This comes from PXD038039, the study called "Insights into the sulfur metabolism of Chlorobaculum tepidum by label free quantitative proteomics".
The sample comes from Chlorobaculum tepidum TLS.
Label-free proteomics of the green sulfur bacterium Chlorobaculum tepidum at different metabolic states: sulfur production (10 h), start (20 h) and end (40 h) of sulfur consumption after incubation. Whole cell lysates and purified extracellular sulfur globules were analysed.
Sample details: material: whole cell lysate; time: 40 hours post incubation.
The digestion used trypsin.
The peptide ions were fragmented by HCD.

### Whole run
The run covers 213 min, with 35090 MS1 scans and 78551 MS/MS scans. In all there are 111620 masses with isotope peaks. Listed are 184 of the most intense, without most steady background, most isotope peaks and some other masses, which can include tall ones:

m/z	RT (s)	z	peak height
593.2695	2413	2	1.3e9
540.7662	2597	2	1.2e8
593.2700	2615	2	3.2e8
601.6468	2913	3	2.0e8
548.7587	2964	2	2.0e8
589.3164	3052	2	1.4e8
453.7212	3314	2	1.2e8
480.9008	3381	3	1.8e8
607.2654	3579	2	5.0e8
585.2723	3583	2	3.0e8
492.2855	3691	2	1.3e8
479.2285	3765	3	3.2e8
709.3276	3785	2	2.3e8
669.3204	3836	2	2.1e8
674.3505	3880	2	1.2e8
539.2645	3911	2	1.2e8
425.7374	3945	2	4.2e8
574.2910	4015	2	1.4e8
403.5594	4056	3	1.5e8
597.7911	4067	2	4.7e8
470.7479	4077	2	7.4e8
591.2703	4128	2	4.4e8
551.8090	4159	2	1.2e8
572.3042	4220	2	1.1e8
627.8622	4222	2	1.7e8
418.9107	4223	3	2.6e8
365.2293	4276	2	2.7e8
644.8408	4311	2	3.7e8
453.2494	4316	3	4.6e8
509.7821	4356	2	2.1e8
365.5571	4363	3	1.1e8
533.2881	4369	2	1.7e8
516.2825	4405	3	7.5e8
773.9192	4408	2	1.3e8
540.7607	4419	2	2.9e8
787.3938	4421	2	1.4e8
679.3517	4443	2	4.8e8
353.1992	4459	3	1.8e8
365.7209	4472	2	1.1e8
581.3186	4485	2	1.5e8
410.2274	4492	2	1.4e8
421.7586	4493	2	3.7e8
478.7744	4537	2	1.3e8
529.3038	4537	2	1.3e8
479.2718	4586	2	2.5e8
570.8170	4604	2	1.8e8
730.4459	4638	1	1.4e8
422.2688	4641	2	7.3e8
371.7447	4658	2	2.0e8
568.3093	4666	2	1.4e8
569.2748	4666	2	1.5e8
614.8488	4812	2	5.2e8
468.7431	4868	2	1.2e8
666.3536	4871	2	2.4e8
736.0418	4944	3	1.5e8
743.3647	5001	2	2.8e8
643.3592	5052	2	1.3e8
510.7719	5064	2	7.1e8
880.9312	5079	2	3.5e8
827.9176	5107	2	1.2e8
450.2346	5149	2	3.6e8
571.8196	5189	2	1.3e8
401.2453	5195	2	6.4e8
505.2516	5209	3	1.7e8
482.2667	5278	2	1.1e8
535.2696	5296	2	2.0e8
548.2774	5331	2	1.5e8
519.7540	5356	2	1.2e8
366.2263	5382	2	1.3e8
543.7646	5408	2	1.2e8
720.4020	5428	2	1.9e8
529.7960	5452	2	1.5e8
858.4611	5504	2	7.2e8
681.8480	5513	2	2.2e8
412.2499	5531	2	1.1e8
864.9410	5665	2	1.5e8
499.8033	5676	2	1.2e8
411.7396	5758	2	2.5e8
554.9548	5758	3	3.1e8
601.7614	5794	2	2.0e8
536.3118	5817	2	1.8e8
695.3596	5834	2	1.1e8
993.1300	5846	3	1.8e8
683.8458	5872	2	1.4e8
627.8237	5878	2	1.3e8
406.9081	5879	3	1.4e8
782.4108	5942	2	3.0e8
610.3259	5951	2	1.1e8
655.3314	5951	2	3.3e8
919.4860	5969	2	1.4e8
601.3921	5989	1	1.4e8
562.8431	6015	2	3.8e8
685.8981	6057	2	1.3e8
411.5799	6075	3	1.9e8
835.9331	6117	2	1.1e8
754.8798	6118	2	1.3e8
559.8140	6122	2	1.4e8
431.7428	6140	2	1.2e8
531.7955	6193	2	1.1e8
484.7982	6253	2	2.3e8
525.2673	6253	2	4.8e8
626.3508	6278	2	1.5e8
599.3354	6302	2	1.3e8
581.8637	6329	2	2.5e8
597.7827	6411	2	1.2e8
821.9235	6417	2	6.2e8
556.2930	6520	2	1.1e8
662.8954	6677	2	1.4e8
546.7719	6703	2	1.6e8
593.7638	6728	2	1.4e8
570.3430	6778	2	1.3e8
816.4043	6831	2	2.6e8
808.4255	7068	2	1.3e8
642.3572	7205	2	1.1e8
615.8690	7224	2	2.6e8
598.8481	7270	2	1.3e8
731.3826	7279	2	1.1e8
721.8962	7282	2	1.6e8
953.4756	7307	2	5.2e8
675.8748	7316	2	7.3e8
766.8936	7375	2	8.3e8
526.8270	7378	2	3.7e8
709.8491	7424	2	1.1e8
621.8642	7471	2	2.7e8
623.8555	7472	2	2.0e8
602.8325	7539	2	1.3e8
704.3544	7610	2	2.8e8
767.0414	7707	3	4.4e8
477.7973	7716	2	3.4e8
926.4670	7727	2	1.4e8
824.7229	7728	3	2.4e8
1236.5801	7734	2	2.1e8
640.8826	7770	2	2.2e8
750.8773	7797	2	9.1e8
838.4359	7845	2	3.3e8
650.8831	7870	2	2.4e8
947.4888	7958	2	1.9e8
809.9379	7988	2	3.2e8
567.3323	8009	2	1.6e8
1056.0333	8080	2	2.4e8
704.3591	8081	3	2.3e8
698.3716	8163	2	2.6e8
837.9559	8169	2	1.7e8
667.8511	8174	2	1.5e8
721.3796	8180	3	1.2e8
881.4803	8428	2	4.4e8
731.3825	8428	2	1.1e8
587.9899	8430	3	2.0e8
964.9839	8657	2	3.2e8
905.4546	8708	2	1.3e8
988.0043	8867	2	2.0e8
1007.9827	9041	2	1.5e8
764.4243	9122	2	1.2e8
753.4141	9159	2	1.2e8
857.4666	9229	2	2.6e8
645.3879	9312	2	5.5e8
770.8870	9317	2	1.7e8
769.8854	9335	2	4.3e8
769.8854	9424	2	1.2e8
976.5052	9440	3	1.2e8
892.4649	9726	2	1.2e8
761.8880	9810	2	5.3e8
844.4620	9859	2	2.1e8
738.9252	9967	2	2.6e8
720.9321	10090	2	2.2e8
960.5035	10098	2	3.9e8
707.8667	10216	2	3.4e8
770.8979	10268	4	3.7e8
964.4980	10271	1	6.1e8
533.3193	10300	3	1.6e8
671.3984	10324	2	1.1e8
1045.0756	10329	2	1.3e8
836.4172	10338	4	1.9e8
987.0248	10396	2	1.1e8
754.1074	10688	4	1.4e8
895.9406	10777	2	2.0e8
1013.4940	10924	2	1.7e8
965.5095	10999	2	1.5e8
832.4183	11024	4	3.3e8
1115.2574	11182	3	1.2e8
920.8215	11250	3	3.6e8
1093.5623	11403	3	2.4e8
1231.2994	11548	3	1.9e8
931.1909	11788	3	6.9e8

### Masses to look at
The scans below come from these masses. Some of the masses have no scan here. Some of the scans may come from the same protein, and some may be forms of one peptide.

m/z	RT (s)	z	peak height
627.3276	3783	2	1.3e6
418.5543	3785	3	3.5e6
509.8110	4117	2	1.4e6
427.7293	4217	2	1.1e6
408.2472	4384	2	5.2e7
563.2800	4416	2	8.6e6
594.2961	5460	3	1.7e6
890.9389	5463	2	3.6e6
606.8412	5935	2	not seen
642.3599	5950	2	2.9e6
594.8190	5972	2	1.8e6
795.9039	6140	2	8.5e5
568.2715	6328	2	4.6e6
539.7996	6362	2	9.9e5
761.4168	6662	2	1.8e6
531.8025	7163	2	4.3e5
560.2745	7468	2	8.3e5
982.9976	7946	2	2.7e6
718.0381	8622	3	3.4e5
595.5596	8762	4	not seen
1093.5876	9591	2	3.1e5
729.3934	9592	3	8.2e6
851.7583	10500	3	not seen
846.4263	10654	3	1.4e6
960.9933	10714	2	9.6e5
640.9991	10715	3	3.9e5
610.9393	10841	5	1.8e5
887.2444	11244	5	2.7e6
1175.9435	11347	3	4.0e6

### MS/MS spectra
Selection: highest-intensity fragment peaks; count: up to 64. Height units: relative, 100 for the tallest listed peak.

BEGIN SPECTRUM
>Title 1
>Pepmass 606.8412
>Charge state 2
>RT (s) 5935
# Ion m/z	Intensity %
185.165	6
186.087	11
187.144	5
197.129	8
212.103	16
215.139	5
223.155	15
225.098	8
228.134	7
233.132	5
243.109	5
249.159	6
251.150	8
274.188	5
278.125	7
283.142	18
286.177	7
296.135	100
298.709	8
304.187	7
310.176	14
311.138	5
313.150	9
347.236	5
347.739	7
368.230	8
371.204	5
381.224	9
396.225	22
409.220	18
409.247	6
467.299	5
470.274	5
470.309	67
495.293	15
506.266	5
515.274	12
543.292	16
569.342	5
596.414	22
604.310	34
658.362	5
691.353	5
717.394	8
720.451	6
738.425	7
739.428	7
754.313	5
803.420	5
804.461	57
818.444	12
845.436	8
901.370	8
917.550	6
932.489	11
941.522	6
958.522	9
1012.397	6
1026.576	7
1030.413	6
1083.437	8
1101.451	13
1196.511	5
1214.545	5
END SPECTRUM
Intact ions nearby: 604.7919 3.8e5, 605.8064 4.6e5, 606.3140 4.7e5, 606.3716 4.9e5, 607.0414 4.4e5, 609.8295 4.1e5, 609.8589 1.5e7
Proposed sequence: TGHIPANLVYK
Chance of being right: 0.99
Annotation:
- y(2), 310.176
- y(3), 409.247
- y(7), 804.461
- y(8), 917.550
- b(3), 296.135
- b(4), 409.220
- b(7), 691.353
- b(3)-H2O, 278.125
- a(4), 381.224
- internal PAN, 283.142
- internal IPAN, 396.225
- internal PANLV, 495.293

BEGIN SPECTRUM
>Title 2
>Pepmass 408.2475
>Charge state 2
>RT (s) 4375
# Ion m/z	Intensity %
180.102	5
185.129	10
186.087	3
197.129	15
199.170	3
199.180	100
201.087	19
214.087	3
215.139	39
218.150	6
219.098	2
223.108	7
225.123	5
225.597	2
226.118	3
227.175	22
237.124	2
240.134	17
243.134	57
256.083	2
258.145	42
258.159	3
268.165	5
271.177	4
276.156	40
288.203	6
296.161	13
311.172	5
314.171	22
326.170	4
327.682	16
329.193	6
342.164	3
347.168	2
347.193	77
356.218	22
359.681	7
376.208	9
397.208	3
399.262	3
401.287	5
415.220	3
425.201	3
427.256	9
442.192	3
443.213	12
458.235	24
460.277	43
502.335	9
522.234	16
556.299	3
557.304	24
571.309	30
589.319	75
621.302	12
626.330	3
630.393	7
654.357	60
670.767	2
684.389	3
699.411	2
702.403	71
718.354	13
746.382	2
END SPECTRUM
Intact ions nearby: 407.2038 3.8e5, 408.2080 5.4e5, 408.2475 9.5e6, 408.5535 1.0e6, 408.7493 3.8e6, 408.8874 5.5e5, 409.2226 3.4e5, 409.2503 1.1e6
Proposed sequence: ILEIAEK
Chance of being right: 0.50
Close rivals: LLEIAEK, 0.50
Annotation for the leading candidate:
- y(2), 276.156
- y(3), 347.193
- y(4), 460.277
- y(5), 589.319
- y(6), 702.403
- b(2), 227.175
- b(3), 356.218
- y(2)-H2O, 258.145
- y(5)-H2O, 571.309
- y(6)-H2O, 684.389
- a(2), 199.180
- internal IA, 185.129
- internal AE, 201.087
- internal LE-CO, 215.139
- internal LE-H2O, 225.123
- internal LE, 243.134
- internal EIA-H2O, 296.161
- internal EIA, 314.171
- internal LEIA, 427.256
- internal EIAE, 443.213

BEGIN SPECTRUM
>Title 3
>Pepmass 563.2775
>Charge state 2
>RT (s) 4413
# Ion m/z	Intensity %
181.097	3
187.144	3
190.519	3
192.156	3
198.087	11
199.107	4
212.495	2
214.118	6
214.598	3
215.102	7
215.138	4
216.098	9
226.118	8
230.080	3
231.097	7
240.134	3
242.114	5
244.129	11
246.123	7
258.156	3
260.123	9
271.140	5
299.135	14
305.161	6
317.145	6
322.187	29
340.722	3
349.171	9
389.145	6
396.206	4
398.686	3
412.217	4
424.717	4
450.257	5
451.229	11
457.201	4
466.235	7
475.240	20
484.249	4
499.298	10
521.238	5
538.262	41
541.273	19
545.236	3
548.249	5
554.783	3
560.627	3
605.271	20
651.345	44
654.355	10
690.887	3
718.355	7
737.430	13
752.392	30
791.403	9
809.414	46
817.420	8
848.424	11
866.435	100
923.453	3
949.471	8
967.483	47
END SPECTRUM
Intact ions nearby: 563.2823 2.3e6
Proposed sequence: SATGGTLSEFR
Chance of being right: 0.90
Annotation:
- y(2), 322.187
- y(3), 451.229
- y(4), 538.262
- y(5), 651.345
- y(6), 752.392
- y(7), 809.414
- y(8), 866.435
- y(9), 967.483
- y(9)++, 484.249
- b(3), 260.123
- b(4), 317.145
- y(2)-NH3, 305.161
- y(4)-NH3, 521.238
- y(7)-H2O, 791.403
- y(7)-H2O++, 396.206
- y(8)-H2O, 848.424
- y(8)-H2O++, 424.717
- y(9)-H2O, 949.471
- y(9)-H2O++, 475.240
- b(3)-H2O, 242.114
- b(4)-H2O, 299.135
- b(6)-H2O, 457.201
- internal TL-CO, 187.144
- internal TGG-H2O, 198.087
- internal TL, 215.138
- internal TGG, 216.098
Likely co-fragmented peptide: SGVYLGPEM[+15.9949]R (2+, m/z 562.77): b(3) 244.129, y(4) 548.249, y(5) 605.271, y(6) 718.355

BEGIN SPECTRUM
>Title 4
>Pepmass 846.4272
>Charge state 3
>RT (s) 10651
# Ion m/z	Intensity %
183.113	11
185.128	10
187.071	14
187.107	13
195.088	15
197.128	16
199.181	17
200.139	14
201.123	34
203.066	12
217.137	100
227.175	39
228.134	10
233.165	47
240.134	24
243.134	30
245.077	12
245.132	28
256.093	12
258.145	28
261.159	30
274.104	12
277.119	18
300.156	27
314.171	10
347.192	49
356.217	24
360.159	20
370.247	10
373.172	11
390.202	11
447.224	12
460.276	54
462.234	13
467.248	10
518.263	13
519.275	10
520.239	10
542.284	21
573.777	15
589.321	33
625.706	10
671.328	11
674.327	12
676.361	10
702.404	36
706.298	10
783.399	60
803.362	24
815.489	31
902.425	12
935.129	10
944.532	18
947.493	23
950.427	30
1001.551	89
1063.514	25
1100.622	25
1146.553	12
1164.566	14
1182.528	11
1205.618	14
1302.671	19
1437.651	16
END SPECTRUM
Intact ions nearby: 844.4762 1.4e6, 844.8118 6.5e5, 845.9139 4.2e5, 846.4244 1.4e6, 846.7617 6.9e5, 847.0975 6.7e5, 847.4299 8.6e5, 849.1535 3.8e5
Proposed sequence: MLDEKGEFLTASDVGELLEIAEK
Chance of being right: 0.99
Annotation:
- y(3), 347.192
- y(4), 460.276
- y(5), 589.321
- y(6), 702.404
- y(7), 815.489
- y(8), 944.532
- y(9), 1001.551
- y(10), 1100.622
- y(12), 1302.671
- b(2), 245.132
- b(3), 360.159
- b(7), 803.362
- b(8), 950.427
- b(9), 1063.514
- b(10), 1164.566
- b(13), 1437.651
- y(2)-H2O, 258.145
- b(10)-H2O, 1146.553
- b(10)-H2O++, 573.777
- a(2), 217.137
- internal IA, 185.128
- internal GE, 187.071
- internal LL-CO, 199.181
- internal SD, 203.066
- internal LL, 227.175
- internal FL-CO, 233.165
- internal EL, 243.134
- internal DE, 245.077
- internal ASD-H2O, 256.093
- internal FL, 261.159
- internal ASD, 274.104
- internal EF, 277.119
- internal GEL, 300.156
- internal EIA, 314.171
- internal ELL, 356.217
- internal DEK, 373.172
- internal EFL, 390.202
- internal GEFL, 447.224
- internal KGEF, 462.234

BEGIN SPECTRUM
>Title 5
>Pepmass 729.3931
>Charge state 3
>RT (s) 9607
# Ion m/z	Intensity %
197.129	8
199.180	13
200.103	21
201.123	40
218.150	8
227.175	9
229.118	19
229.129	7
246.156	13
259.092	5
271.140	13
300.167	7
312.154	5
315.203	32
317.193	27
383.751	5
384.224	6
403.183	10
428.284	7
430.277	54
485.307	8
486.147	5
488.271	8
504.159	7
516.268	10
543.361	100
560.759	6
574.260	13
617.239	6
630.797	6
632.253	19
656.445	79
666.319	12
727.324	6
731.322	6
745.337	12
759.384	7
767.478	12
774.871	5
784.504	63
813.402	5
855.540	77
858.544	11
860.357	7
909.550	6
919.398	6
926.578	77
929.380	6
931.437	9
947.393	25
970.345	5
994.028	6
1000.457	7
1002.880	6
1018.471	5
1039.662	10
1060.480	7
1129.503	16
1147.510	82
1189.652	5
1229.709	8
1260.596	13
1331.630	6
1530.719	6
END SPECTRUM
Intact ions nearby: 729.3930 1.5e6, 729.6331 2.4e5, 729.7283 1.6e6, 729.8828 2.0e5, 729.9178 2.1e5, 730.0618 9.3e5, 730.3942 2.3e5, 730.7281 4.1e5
Proposed sequence: SLSDLKDGDSEIAAQILLAAR
Chance of being right: 0.99
Annotation:
- y(2), 246.156
- y(3), 317.193
- y(4), 430.277
- y(5), 543.361
- y(6), 656.445
- y(7), 784.504
- y(8), 855.540
- y(9), 926.578
- y(10), 1039.662
- b(2), 201.123
- b(4), 403.183
- b(5), 516.268
- b(7), 759.384
- b(9), 931.437
- b(10), 1018.471
- b(11), 1147.510
- b(11)++, 574.260
- b(12), 1260.596
- b(12)++, 630.797
- b(13), 1331.630
- b(13)++, 666.319
- b(15), 1530.719
- y(2)-NH3, 229.129
- y(3)-NH3, 300.167
- y(7)-NH3, 767.478
- y(9)-NH3, 909.550
- b(10)-H2O, 1000.457
- b(11)-H2O, 1129.503
- b(16)-H2O++, 813.402
- a(5), 488.271
- internal IL-CO, 199.180
- internal AQ, 200.103
- internal IL, 227.175
- internal DL, 229.118
- internal AAQ, 271.140
- internal IAAQ, 384.224

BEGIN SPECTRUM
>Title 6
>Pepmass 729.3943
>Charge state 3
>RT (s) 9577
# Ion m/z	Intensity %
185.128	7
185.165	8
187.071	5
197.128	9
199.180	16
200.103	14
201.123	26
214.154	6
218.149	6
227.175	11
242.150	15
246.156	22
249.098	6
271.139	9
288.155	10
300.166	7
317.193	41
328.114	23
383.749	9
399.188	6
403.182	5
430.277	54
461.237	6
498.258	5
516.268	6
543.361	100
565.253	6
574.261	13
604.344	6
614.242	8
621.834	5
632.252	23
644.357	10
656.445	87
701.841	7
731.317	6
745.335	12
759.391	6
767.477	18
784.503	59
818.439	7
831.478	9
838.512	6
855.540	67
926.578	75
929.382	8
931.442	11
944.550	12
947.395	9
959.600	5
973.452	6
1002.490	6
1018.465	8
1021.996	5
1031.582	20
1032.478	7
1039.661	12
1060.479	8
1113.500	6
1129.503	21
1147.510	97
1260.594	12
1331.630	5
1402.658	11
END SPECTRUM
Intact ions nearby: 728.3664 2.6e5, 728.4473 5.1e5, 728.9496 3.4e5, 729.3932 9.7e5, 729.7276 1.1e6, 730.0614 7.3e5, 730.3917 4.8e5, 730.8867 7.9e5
The same precursor as scan 5. Recurring here: scan 5's y(3), y(4), y(5), y(6), y(7), y(8), y(9) and y(10).
Proposed sequence: SLSDLKDGDSEIAAQILLAAR
Chance of being right: 0.99
Annotation:
- y(2), 246.156
- y(3), 317.193
- y(4), 430.277
- y(5), 543.361
- y(6), 656.445
- y(7), 784.503
- y(8), 855.540
- y(9), 926.578
- y(10), 1039.661
- b(2), 201.123
- b(3), 288.155
- b(4), 403.182
- b(5), 516.268
- b(6), 644.357
- b(7), 759.391
- b(9), 931.442
- b(10), 1018.465
- b(11), 1147.510
- b(11)++, 574.261
- b(12), 1260.594
- b(13), 1331.630
- b(14), 1402.658
- b(14)++, 701.841
- y(3)-NH3, 300.166
- y(7)-NH3, 767.477
- y(8)-NH3, 838.512
- b(5)-H2O, 498.258
- b(11)-H2O, 1129.503
- b(11)-H2O++, 565.253
- internal IA, 185.128
- internal IL-CO, 199.180
- internal AQ, 200.103
- internal QI-CO, 214.154
- internal IL, 227.175
- internal QI, 242.150
- internal AAQ, 271.139

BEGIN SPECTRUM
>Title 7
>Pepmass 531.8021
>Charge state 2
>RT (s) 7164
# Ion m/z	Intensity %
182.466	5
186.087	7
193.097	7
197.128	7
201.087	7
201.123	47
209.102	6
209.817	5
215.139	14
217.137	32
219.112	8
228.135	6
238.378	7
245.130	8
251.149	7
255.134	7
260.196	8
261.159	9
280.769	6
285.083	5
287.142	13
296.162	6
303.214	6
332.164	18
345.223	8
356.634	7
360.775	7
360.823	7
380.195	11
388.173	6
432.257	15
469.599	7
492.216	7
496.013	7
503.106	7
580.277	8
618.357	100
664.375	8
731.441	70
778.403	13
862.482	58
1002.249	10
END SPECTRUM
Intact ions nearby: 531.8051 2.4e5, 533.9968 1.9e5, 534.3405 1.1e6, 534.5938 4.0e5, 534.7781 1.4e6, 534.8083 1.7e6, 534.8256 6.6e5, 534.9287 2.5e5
Proposed sequence: SLMISVSGIR
Chance of being right: 0.99
Annotation:
- y(3), 345.223
- y(4), 432.257
- y(6), 618.357
- y(7), 731.441
- y(8), 862.482
- b(2), 201.123
- b(3), 332.164
- internal LM-CO, 217.137
- internal LM, 245.130

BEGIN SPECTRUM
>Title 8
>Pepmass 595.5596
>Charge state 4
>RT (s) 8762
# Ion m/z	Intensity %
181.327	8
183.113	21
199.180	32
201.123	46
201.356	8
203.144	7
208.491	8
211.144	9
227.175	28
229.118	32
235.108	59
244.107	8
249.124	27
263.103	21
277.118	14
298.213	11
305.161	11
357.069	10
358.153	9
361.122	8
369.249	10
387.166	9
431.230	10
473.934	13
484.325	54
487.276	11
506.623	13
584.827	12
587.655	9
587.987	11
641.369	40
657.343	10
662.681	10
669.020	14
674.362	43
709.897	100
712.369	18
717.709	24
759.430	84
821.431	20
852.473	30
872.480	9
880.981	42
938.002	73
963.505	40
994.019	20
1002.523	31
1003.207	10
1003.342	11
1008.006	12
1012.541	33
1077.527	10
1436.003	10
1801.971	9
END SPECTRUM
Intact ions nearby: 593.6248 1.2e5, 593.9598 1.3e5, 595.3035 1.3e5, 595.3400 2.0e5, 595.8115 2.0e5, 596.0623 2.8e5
Proposed sequence: LDFENGWVHLRPSNTEPIVR
Chance of being right: 0.99
Annotation:
- y(4), 484.325
- y(9), 1012.541
- y(10)++, 584.827
- y(11)++, 641.369
- y(12)++, 709.897
- y(13)++, 759.430
- y(13)+++, 506.623
- y(14)++, 852.473
- y(15)++, 880.981
- y(15)+++, 587.655
- y(16)++, 938.002
- y(17)++, 1002.523
- y(18)+++, 717.709
- b(2), 229.118
- y(17)-NH3++, 994.019
- a(2), 201.123
- internal PI, 211.144
- internal DF-CO, 235.108
- internal GW, 244.107
- internal FE-CO, 249.124
- internal DF, 263.103
- internal FE, 277.118
- internal NGW, 358.153
- y(15)+++ isotope, 587.987
Likely co-fragmented peptide: LLAAFPPFASR (2+, m/z 595.34): b(2) 227.175, b(3) 298.213, b(4) 369.249, y(6) 674.362, y(7) 821.431, y(9) 963.505

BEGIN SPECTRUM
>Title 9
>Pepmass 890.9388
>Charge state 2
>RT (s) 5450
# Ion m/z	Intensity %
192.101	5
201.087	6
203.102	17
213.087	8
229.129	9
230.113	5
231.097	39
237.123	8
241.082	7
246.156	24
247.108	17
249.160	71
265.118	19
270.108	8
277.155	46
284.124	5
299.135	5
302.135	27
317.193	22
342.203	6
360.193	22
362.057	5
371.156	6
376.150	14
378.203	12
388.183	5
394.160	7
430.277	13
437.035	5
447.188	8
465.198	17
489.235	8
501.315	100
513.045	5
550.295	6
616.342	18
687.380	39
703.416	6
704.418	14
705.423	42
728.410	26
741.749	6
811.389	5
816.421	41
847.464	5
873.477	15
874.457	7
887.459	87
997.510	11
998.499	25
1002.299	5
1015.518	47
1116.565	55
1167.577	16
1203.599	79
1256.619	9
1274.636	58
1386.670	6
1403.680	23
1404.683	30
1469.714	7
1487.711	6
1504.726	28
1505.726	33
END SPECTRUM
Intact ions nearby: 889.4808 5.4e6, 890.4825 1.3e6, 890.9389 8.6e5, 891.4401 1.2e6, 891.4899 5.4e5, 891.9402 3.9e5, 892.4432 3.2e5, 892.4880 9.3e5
Proposed sequence: IYTEASTQAEADALAAR
Chance of being right: 0.99
Annotation:
- y(2), 246.156
- y(3), 317.193
- y(4), 430.277
- y(5), 501.315
- y(6), 616.342
- y(7), 687.380
- y(8), 816.421
- y(9), 887.459
- y(10), 1015.518
- y(11), 1116.565
- y(12), 1203.599
- y(13), 1274.636
- y(14), 1403.680
- y(15), 1504.726
- b(2), 277.155
- b(3), 378.203
- y(2)-NH3, 229.129
- y(10)-H2O, 997.510
- y(10)-NH3, 998.499
- y(13)-H2O, 1256.619
- y(15)-NH3, 1487.711
- b(3)-H2O, 360.193
- b(4)-H2O, 489.235
- a(2), 249.160
- internal EA, 201.087
- internal TE-CO, 203.102
- internal TE-H2O, 213.087
- internal TQ, 230.113
- internal TE, 231.097
- internal YT-CO, 237.123
- internal YT-H2O, 247.108
- internal YT, 265.118
- internal TEA-H2O, 284.124
- internal TEA, 302.135
- internal YTE-H2O, 376.150
- internal ASTQ, 388.183
- internal YTE, 394.160
- internal YTEA, 465.198
- y(14) isotope, 1404.683
- y(15) isotope, 1505.726

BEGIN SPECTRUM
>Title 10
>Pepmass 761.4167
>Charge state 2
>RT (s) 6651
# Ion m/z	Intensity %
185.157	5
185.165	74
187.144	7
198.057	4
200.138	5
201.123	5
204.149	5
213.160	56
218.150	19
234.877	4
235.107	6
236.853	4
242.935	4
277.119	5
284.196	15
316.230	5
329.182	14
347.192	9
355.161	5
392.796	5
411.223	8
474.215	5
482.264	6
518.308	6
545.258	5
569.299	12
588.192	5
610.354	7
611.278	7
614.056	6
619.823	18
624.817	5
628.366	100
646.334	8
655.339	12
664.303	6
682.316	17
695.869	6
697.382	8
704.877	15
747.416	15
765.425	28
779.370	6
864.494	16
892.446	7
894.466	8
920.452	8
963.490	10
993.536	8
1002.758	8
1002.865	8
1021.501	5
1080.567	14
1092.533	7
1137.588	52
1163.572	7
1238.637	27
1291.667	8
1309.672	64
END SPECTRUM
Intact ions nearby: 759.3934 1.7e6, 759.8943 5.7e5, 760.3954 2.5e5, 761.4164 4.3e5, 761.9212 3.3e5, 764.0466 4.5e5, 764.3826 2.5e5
Proposed sequence: IVAEKTGVLESGYR
Chance of being right: 0.90
Annotation:
- y(5), 611.278
- y(11), 1238.637
- y(11)++, 619.823
- y(12), 1309.672
- y(12)++, 655.339
- y(13)++, 704.877
- b(2), 213.160
- b(3), 284.196
- y(9)-H2O, 963.490
- y(12)-H2O, 1291.667
- y(12)-H2O++, 646.334
- y(13)-H2O++, 695.869
- a(2), 185.165
- internal AEK, 329.182

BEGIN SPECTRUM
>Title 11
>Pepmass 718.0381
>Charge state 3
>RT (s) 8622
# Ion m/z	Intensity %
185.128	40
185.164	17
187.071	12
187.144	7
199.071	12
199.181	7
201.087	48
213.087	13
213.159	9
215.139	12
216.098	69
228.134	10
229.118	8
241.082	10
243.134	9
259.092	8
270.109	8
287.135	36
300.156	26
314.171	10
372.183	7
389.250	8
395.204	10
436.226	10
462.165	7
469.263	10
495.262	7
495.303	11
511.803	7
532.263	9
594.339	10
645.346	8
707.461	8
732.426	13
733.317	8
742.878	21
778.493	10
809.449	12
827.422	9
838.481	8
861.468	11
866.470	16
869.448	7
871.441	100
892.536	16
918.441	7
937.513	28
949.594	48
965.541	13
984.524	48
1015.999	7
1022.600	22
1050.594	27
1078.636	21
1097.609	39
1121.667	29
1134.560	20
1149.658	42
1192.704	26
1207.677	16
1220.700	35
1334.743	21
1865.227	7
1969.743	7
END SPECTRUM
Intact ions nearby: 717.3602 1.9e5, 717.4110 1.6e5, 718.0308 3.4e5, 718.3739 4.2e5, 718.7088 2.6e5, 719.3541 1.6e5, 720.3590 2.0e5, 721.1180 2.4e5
Proposed sequence: EAVIGGEGN[+0.9840]GGIILPELHYGR
Chance of being right: 0.90
Annotation:
- y(3), 395.204
- y(4), 532.263
- y(5), 645.346
- y(7), 871.441
- y(7)++, 436.226
- y(8), 984.524
- y(9), 1097.609
- b(2), 201.087
- b(3), 300.156
- internal IGG, 228.134

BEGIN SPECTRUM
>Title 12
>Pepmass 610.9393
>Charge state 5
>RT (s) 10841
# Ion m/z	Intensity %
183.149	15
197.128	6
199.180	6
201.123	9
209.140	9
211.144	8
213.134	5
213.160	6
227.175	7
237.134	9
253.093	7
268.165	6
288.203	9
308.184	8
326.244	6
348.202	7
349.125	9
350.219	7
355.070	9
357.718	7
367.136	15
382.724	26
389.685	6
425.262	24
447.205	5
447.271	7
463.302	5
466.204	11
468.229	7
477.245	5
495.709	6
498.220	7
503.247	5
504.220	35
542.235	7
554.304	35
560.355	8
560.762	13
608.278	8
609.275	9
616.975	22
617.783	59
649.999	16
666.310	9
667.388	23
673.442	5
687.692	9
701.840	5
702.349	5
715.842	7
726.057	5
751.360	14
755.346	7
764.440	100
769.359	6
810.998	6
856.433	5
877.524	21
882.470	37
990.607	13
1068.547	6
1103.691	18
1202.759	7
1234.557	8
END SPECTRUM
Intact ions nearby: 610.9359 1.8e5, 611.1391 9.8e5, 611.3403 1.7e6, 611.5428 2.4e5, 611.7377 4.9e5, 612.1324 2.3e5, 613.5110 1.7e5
Proposed sequence: NDHVAAFHDINPVAPIHVLIIPLEHIR
Chance of being right: 0.99
Annotation:
- y(2), 288.203
- y(3), 425.262
- y(3)++, 213.134
- y(4), 554.304
- y(5), 667.388
- y(6), 764.440
- y(6)++, 382.724
- y(7), 877.524
- y(8), 990.607
- y(9), 1103.691
- y(10), 1202.759
- y(14)++, 810.998
- b(3), 367.136
- b(4), 466.204
- b(6), 608.278
- b(7), 755.346
- b(9)++, 504.220
- b(10)++, 560.762
- b(11), 1234.557
- b(11)++, 617.783
- b(12)++, 666.310
- b(13)++, 715.842
- b(14)++, 751.360
- b(16)++, 856.433
- b(17)+++, 616.975
- b(18)+++, 649.999
- b(19)+++, 687.692
- b(3)-H2O, 349.125
- b(9)-NH3++, 495.709
- b(11)-NH3++, 609.275
- internal PI-CO, 183.149
- internal PV, 197.128
- internal LI-CO, 199.180
- internal HV-CO, 209.140
- internal PI, 211.144
- internal VL, 213.160
- internal LI, 227.175
- internal HV, 237.134
- internal DH, 253.093
- internal PVA, 268.165
- internal VLI, 326.244
- internal PIH, 348.202
- internal IHV, 350.219
- internal PIHV, 447.271
- internal IHVL, 463.302
- internal PLEH, 477.245
- internal PIHVL, 560.355
- internal PIHVLI, 673.442

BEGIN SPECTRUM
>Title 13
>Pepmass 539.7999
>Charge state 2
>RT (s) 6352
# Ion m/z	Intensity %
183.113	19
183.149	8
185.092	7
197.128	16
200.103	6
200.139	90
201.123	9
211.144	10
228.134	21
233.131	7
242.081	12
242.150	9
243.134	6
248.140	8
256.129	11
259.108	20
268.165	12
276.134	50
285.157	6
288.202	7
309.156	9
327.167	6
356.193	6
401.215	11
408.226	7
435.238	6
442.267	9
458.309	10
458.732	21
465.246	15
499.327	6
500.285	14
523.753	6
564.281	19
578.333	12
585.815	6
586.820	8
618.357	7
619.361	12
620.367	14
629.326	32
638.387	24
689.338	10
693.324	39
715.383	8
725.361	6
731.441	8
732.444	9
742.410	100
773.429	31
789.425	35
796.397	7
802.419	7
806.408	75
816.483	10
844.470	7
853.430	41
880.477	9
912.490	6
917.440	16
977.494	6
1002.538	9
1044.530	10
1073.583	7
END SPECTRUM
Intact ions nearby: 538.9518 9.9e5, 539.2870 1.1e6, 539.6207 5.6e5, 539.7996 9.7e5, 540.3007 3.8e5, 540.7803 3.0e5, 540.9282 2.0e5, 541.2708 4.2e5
Compared with scan 7, this peptide measures about 16.00 Da heavier. The peaks in common include that scan's b(2), y(6) and y(7).
Proposed sequence: SLM[+15.9949]ISVSGIR
Chance of being right: 0.90
Annotation:
- y(2), 288.202
- y(6), 618.357
- y(7), 731.441
- b(2), 201.123
- b(2)-H2O, 183.113
- b(6)-H2O, 629.326
Likely co-fragmented peptide: NLGAM[+15.9949]LGNFK (2+, m/z 540.78): b(2) 228.134, b(3) 285.157, b(4) 356.193, y(3) 408.226, y(4) 465.246, y(5) 578.333, y(6) 725.361, y(7) 796.397, y(8) 853.430

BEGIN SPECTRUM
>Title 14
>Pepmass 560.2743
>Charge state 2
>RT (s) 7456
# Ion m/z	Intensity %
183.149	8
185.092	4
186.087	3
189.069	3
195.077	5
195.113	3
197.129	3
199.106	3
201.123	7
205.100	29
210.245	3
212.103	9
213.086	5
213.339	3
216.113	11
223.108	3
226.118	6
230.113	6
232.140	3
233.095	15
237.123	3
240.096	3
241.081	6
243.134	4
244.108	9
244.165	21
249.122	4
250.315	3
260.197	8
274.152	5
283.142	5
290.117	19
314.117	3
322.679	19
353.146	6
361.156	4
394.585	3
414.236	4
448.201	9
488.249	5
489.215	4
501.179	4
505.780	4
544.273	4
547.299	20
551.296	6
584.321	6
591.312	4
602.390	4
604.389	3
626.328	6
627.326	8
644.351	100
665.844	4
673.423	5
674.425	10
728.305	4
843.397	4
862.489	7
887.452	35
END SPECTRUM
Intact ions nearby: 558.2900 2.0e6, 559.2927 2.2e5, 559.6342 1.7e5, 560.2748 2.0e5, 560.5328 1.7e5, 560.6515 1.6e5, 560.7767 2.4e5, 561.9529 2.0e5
Proposed sequence: TMGWPPFAGR
Chance of being right: 0.99
Annotation:
- y(2), 232.140
- y(5), 547.299
- y(5)++, 274.152
- y(6), 644.351
- y(6)++, 322.679
- y(8), 887.452
- b(2), 233.095
- b(3), 290.117
- y(6)-NH3, 627.326
- a(2), 205.100
- internal MG, 189.069
- internal PP, 195.113
- internal GW-CO, 216.113
- internal GW, 244.108

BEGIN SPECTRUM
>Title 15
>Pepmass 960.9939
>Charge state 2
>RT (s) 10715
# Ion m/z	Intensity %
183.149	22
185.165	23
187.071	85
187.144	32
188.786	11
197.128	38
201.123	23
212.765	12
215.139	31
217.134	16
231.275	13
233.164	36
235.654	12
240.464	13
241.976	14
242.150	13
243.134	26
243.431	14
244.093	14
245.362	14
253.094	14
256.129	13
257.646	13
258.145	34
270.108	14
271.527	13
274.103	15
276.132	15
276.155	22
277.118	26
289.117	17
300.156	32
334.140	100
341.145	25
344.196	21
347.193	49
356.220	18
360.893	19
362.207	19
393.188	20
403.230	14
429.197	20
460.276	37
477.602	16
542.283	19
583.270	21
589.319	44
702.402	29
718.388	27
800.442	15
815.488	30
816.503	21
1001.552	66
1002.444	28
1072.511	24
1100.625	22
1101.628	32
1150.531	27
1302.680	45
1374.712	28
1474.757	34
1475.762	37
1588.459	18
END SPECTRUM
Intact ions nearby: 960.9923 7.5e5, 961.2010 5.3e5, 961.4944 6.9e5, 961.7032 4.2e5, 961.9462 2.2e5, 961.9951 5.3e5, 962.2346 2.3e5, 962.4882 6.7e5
Relative to scan 4, the neutral mass is about 616.29 Da lighter. The peaks in common include scan 4's y(3), y(4), y(5), y(6), y(7), y(9), y(10) and y(12). Moved by the same mass: that scan's b(7) to 187.071 (b(2) here), b(8) to 334.140 (b(3) here).
Proposed sequence: GEFLTASDVGELLEIAEK
Chance of being right: 0.99
Annotation:
- y(2), 276.155
- y(3), 347.193
- y(4), 460.276
- y(5), 589.319
- y(6), 702.402
- y(7), 815.488
- y(9), 1001.552
- y(10), 1100.625
- y(12), 1302.680
- y(14), 1474.757
- b(2), 187.071
- b(3), 334.140
- y(2)-H2O, 258.145
- internal ASD, 274.103
- internal GEL, 300.156
- internal FLT-H2O, 344.196
- internal ELL, 356.220
- internal FLT, 362.207
- y(14) isotope, 1475.762

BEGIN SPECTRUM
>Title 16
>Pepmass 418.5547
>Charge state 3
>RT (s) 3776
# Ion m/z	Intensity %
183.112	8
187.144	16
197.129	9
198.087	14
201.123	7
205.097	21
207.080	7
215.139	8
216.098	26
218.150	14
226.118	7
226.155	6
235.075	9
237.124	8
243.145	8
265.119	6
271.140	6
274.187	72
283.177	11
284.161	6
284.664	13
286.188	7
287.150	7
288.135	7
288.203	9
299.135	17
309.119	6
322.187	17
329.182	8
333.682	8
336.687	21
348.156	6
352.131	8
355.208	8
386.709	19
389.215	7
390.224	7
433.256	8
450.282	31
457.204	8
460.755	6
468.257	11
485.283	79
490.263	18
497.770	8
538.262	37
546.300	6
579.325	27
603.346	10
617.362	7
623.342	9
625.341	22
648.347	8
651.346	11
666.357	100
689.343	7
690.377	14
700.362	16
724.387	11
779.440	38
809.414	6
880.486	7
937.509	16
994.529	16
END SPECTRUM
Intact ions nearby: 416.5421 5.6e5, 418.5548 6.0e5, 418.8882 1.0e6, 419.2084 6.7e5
Against scan 3, this peptide measures about 128.10 Da heavier. Shifted by that mass: that scan's y(2) to 450.282 (y(3) here), y(3) to 579.325 (y(4) here), y(4) to 666.357 (y(5) here), y(5) to 779.440 (y(6) here), y(6) to 880.486 (y(7) here).
Proposed sequence: SATGGTLSEFRK
Chance of being right: 0.99
Annotation:
- y(3), 450.282
- y(4), 579.325
- y(5), 666.357
- y(5)++, 333.682
- y(6), 779.440
- y(6)++, 390.224
- y(7), 880.486
- y(8), 937.509
- y(9), 994.529
- y(9)++, 497.770
- y(2)-NH3, 286.188
- y(3)-NH3, 433.256
- y(5)-H2O, 648.347
- b(4)-H2O, 299.135
- b(6)-H2O, 457.204
- internal TGG-H2O, 198.087
- internal TGG, 216.098
- internal GGTL, 329.182

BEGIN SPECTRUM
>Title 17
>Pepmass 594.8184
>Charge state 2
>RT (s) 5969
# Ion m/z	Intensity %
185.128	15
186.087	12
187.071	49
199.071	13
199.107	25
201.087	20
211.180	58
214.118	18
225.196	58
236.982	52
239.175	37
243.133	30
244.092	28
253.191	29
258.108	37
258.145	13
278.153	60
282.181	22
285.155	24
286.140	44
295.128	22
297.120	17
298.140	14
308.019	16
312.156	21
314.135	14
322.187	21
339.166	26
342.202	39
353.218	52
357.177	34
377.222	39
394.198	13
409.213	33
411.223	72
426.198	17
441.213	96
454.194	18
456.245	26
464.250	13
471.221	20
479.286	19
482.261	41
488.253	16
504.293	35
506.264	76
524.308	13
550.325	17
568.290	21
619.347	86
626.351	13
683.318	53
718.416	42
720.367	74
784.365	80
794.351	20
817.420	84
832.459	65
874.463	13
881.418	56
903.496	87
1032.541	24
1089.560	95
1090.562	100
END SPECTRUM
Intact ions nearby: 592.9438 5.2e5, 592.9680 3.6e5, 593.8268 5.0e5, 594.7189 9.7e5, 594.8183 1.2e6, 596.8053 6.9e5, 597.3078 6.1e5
Proposed sequence: VGEANVIEVMK
Chance of being right: 0.99
Annotation:
- y(2), 278.153
- y(3), 377.222
- y(4), 506.264
- y(5), 619.347
- y(6), 718.416
- y(7), 832.459
- y(8), 903.496
- y(9), 1032.541
- y(10), 1089.560
- b(3), 286.140
- b(4), 357.177
- b(5), 471.221
- y(4)-H2O, 488.253
- b(4)-H2O, 339.166
- b(5)-NH3, 454.194
- a(3), 258.145
- internal GEA, 258.108
- internal ANV, 285.155
- internal VIE, 342.202
- internal NVIE, 456.245
- y(10) isotope, 1090.562

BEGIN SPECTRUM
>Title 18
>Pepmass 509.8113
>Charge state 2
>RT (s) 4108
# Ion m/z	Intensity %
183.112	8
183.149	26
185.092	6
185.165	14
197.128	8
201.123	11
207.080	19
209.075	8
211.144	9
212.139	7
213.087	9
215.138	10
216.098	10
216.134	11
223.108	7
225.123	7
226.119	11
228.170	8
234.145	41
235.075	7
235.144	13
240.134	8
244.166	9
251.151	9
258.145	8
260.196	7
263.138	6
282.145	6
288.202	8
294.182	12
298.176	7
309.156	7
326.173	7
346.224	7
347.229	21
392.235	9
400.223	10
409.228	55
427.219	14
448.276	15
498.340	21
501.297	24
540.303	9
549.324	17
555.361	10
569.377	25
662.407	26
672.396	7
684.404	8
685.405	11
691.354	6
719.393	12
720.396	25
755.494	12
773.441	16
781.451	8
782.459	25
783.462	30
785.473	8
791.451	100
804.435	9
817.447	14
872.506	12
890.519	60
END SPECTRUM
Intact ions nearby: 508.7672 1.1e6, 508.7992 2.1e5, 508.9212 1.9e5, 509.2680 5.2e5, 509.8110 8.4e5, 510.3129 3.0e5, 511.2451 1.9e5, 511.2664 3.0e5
Proposed sequence: KVELTTLSK
Chance of being right: 0.99
Annotation:
- y(2), 234.145
- y(3), 347.229
- y(4), 448.276
- y(5), 549.324
- y(6), 662.407
- y(7), 791.451
- y(8), 890.519
- b(2), 228.170
- b(6), 672.396
- b(7), 785.473
- b(8), 872.506
- y(2)-H2O, 216.134
- y(7)-H2O, 773.441
- b(2)-NH3, 211.144
- precursor-NH3++, 501.297
Likely co-fragmented peptide: M[+15.9949]SPDAPIIR (2+, m/z 508.27): b(2) 235.075, y(2) 288.202, y(4) 498.340, y(5) 569.377, y(6) 684.404, y(7) 781.451

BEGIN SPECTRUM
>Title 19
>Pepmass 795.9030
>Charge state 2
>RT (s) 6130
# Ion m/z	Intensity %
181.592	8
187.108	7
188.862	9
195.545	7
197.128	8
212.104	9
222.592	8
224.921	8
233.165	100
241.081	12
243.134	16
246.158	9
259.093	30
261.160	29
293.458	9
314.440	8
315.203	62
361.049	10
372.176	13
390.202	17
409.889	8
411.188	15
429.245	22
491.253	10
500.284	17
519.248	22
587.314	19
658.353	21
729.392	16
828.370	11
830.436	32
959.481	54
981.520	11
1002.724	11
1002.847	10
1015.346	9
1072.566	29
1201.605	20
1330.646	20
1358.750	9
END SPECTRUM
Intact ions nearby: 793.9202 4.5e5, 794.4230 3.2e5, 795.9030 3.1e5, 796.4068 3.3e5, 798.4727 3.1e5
Proposed sequence: FIEEIETAASANPAK
Chance of being right: 0.99
Annotation:
- y(3), 315.203
- y(4), 429.245
- y(5), 500.284
- y(6), 587.314
- y(7), 658.353
- y(8), 729.392
- y(9), 830.436
- y(10), 959.481
- y(11), 1072.566
- y(12), 1201.605
- y(13), 1330.646
- b(2), 261.160
- b(3), 390.202
- b(4), 519.248
- a(2), 233.165
- a(4), 491.253
- internal NP, 212.104
- internal EE-H2O, 241.081
- internal IE, 243.134
- internal EE, 259.093
- internal IEE, 372.176

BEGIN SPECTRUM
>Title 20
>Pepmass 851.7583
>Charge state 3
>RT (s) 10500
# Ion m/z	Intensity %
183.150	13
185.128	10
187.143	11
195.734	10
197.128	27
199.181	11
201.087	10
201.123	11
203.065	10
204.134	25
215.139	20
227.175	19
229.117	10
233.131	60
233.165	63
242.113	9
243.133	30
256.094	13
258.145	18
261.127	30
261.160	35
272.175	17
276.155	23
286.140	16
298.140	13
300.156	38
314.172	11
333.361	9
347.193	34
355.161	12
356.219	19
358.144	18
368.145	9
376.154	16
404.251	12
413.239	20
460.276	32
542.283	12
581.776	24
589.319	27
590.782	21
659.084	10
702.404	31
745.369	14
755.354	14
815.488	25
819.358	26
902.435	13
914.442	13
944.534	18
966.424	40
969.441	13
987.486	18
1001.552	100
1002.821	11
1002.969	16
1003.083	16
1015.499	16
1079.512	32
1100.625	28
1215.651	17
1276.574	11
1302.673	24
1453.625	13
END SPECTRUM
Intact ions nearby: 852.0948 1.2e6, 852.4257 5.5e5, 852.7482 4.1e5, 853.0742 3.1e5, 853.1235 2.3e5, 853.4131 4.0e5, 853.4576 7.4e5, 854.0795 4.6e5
Against scan 4, the neutral mass is about 15.99 Da heavier. Recurring here: that scan's y(4), y(5), y(6), y(7), y(8), y(9), y(10) and y(12). Shifted by that mass: scan 4's b(2) to 261.127, b(3) to 376.154, b(7) to 819.358, b(8) to 966.424, b(9) to 1079.512.
Proposed sequence: M[+15.9949]LDEKGEFLTASDVGELLEIAEK
Chance of being right: 0.99
Annotation:
- y(2), 276.155
- y(3), 347.193
- y(4), 460.276
- y(5), 589.319
- y(6), 702.404
- y(7), 815.488
- y(8), 944.534
- y(9), 1001.552
- y(10), 1100.625
- y(11), 1215.651
- y(12), 1302.673
- b(2), 261.127
- b(3), 376.154
- b(7), 819.358
- b(8), 966.424
- b(9), 1079.512
- b(10)++, 590.782
- y(2)-H2O, 258.145
- b(2)-CH4SO, 197.128
- b(3)-H2O, 358.144
- b(7)-CH4SO, 755.354
- b(10)-H2O++, 581.776
- a(2), 233.131
- internal IA, 185.128
- internal LT-CO, 187.143
- internal LL-CO, 199.181
- internal AE, 201.087
- internal LD-CO, 201.123
- internal SD, 203.065
- internal LT, 215.139
- internal LL, 227.175
- internal LD, 229.117
- internal FL-CO, 233.165
- internal EL, 243.133
- internal FL, 261.160
- internal VGE, 286.140
- internal GEL, 300.156
- internal EIA, 314.172
- internal ELL, 356.219
- internal GELL, 413.239

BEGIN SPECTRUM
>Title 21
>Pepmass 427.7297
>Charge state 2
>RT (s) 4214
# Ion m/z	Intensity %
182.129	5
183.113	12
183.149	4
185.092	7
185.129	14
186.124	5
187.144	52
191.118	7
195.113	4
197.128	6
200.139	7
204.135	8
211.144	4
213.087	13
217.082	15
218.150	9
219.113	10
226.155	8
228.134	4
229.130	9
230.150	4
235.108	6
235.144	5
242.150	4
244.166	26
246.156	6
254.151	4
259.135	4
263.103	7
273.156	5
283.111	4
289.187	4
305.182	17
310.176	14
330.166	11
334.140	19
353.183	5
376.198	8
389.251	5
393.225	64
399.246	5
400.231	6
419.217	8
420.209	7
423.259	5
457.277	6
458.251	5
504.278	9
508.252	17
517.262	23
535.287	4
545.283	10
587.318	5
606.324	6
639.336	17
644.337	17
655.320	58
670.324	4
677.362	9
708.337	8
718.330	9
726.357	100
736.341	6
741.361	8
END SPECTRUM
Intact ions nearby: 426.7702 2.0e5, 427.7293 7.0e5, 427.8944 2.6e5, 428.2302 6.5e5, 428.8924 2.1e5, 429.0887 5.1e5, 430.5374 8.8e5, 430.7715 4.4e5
Proposed sequence: KAFDFAR
Chance of being right: 0.99
Annotation:
- y(2), 246.156
- y(3), 393.225
- y(4), 508.252
- y(5), 655.320
- y(6), 726.357
- b(2), 200.139
- y(2)-NH3, 229.130
- y(3)-NH3, 376.198
- b(2)-H2O, 182.129
- b(2)-NH3, 183.113
- precursor-NH3++, 419.217
- internal AFD, 334.140

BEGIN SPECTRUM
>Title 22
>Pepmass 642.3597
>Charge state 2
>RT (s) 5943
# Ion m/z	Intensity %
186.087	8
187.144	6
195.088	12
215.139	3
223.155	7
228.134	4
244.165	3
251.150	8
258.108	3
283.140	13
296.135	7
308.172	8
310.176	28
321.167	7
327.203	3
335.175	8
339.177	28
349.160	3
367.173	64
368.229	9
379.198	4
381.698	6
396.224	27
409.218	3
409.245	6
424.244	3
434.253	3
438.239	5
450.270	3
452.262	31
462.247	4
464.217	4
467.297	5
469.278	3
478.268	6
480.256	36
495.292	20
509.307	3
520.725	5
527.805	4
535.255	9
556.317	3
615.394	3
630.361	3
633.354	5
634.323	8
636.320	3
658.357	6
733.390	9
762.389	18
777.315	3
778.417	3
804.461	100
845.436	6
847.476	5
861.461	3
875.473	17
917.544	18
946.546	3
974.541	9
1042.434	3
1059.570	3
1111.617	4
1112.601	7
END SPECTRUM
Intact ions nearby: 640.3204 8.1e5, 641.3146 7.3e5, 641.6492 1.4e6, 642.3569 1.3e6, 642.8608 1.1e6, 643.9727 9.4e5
Relative to scan 1, the neutral mass is about 71.04 Da heavier. Shared peaks include scan 1's y(2), y(3), y(7) and y(8). Shifted by that mass: that scan's b(3) to 367.173 (b(4) here), b(4) to 480.256 (b(5) here), b(7) to 762.389 (b(8) here).
Proposed sequence: ATGHIPANLVYK
Chance of being right: 0.99
Annotation:
- y(2), 310.176
- y(3), 409.245
- y(7), 804.461
- y(8), 917.544
- y(9)++, 527.805
- y(10), 1111.617
- y(10)++, 556.317
- b(4), 367.173
- b(5), 480.256
- b(8), 762.389
- b(8)++, 381.698
- b(9), 875.473
- b(9)++, 438.239
- b(10), 974.541
- b(4)-H2O, 349.160
- b(5)-H2O, 462.247
- a(4), 339.177
- a(5), 452.262
- a(9), 847.476
- a(10), 946.546
- precursor-H2O++, 633.354
- internal AN, 186.087
- internal GH, 195.088
- internal HI-CO, 223.155
- internal NL, 228.134
- internal HI, 251.150
- internal PAN, 283.140
- internal TGH, 296.135
- internal GHI, 308.172
- internal NLV, 327.203
- internal IPAN, 396.224
- internal TGHI, 409.218
- internal PANLV, 495.292
- internal PANLVY, 658.357

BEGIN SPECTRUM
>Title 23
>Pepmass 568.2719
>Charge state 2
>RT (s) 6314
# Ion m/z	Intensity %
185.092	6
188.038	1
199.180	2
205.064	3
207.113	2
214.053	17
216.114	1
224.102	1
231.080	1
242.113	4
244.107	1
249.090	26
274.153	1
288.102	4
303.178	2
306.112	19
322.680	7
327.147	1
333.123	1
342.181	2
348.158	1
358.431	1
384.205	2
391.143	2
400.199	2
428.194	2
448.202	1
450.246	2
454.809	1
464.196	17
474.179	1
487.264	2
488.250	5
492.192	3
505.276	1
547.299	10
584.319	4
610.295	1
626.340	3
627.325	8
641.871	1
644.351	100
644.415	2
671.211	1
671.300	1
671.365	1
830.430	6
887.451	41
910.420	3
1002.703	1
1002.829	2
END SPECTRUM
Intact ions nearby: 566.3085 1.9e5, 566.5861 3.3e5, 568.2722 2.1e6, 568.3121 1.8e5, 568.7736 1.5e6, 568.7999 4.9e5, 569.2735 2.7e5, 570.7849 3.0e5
Against scan 14, this peptide measures about 16.00 Da heavier. Shared peaks include that scan's y(5), y(5)++, y(6), y(6)++ and y(8). Shifted by that mass: that scan's b(2) to 249.090, b(3) to 306.112.
Proposed sequence: TM[+15.9949]GWPPFAGR
Chance of being right: 0.99
Annotation:
- y(3), 303.178
- y(4), 450.246
- y(5), 547.299
- y(5)++, 274.153
- y(6), 644.351
- y(6)++, 322.680
- y(7), 830.430
- y(8), 887.451
- b(2), 249.090
- b(3), 306.112
- b(4), 492.192
- y(6)-NH3, 627.325
- b(2)-CH4SO, 185.092
- b(2)-H2O, 231.080
- b(3)-CH4SO, 242.113
- b(3)-H2O, 288.102
- b(4)-CH4SO, 428.194
- b(4)-H2O, 474.179
- a(4), 464.196
- internal M[+15.9949]G, 205.064
- internal GW-CO, 216.114
- internal GW, 244.107
- internal PPF, 342.181
- internal M[+15.9949]GW, 391.143

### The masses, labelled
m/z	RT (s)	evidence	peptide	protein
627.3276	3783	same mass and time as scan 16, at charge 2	SATGGTLSEFRK	Phosphoglucomutase/phosphomannomutase family protein (Q8KFR2)
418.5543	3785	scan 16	SATGGTLSEFRK	Phosphoglucomutase/phosphomannomutase family protein (Q8KFR2)
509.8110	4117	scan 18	KVELTTLSK	Phosphoglucomutase/phosphomannomutase family protein (Q8KFR2)
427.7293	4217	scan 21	KAFDFAR	Phosphoglucomutase/phosphomannomutase family protein (Q8KFR2)
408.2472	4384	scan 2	ILEIAEK (I or L uncertain)	Phosphoglucomutase/phosphomannomutase family protein (Q8KFR2)
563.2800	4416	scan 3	SATGGTLSEFR	Phosphoglucomutase/phosphomannomutase family protein (Q8KFR2)
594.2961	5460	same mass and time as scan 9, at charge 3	IYTEASTQAEADALAAR	Phosphoglucomutase/phosphomannomutase family protein (Q8KFR2)
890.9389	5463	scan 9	IYTEASTQAEADALAAR	Phosphoglucomutase/phosphomannomutase family protein (Q8KFR2)
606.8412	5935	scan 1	TGHIPANLVYK	HIT family protein (Q8KGB0)
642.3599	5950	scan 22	ATGHIPANLVYK	HIT family protein (Q8KGB0)
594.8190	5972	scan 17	VGEANVIEVMK	Phosphoglucomutase/phosphomannomutase family protein (Q8KFR2)
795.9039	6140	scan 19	FIEEIETAASANPAK	Phosphoglucomutase/phosphomannomutase family protein (Q8KFR2)
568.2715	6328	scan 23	TM[+15.9949]GWPPFAGR	HIT family protein (Q8KGB0)
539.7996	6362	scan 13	SLM[+15.9949]ISVSGIR	Phosphoglucomutase/phosphomannomutase family protein (Q8KFR2)
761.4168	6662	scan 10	IVAEKTGVLESGYR	HIT family protein (Q8KGB0)
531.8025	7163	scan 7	SLMISVSGIR	Phosphoglucomutase/phosphomannomutase family protein (Q8KFR2)
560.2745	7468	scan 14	TMGWPPFAGR	HIT family protein (Q8KGB0)
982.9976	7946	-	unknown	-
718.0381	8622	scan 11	EAVIGGEGN[+0.9840]GGIILPELHYGR	Phosphoglucomutase/phosphomannomutase family protein (Q8KFR2)
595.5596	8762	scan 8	LDFENGWVHLRPSNTEPIVR	Phosphoglucomutase/phosphomannomutase family protein (Q8KFR2)
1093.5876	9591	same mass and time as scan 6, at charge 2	SLSDLKDGDSEIAAQILLAAR	HIT family protein (Q8KGB0)
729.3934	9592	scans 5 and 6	SLSDLKDGDSEIAAQILLAAR	HIT family protein (Q8KGB0)
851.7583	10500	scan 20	M[+15.9949]LDEKGEFLTASDVGELLEIAEK	Phosphoglucomutase/phosphomannomutase family protein (Q8KFR2)
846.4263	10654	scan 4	MLDEKGEFLTASDVGELLEIAEK	Phosphoglucomutase/phosphomannomutase family protein (Q8KFR2)
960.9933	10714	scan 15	GEFLTASDVGELLEIAEK	Phosphoglucomutase/phosphomannomutase family protein (Q8KFR2)
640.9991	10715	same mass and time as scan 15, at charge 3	GEFLTASDVGELLEIAEK	Phosphoglucomutase/phosphomannomutase family protein (Q8KFR2)
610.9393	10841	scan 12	NDHVAAFHDINPVAPIHVLIIPLEHIR	HIT family protein (Q8KGB0)
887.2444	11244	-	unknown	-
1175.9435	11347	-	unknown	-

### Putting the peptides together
- Scans 1, 5, 6, 10, 12, 14, 22 and 23: 6 peptides of HIT family protein (CT0058, Q8KGB0). These scans cover residues 14-87 and 112-121 of its 128 residues.
- Scans 2, 3, 4, 7, 8, 9, 11, 13, 15, 16, 17, 18, 19, 20 and 21: 13 peptides of Phosphoglucomutase/phosphomannomutase family protein (CT0260, Q8KFR2). These scans cover residues 2-11, 119-148, 316-326, 329-349, 367-378, 389-397 and 424-475 of its 476 residues.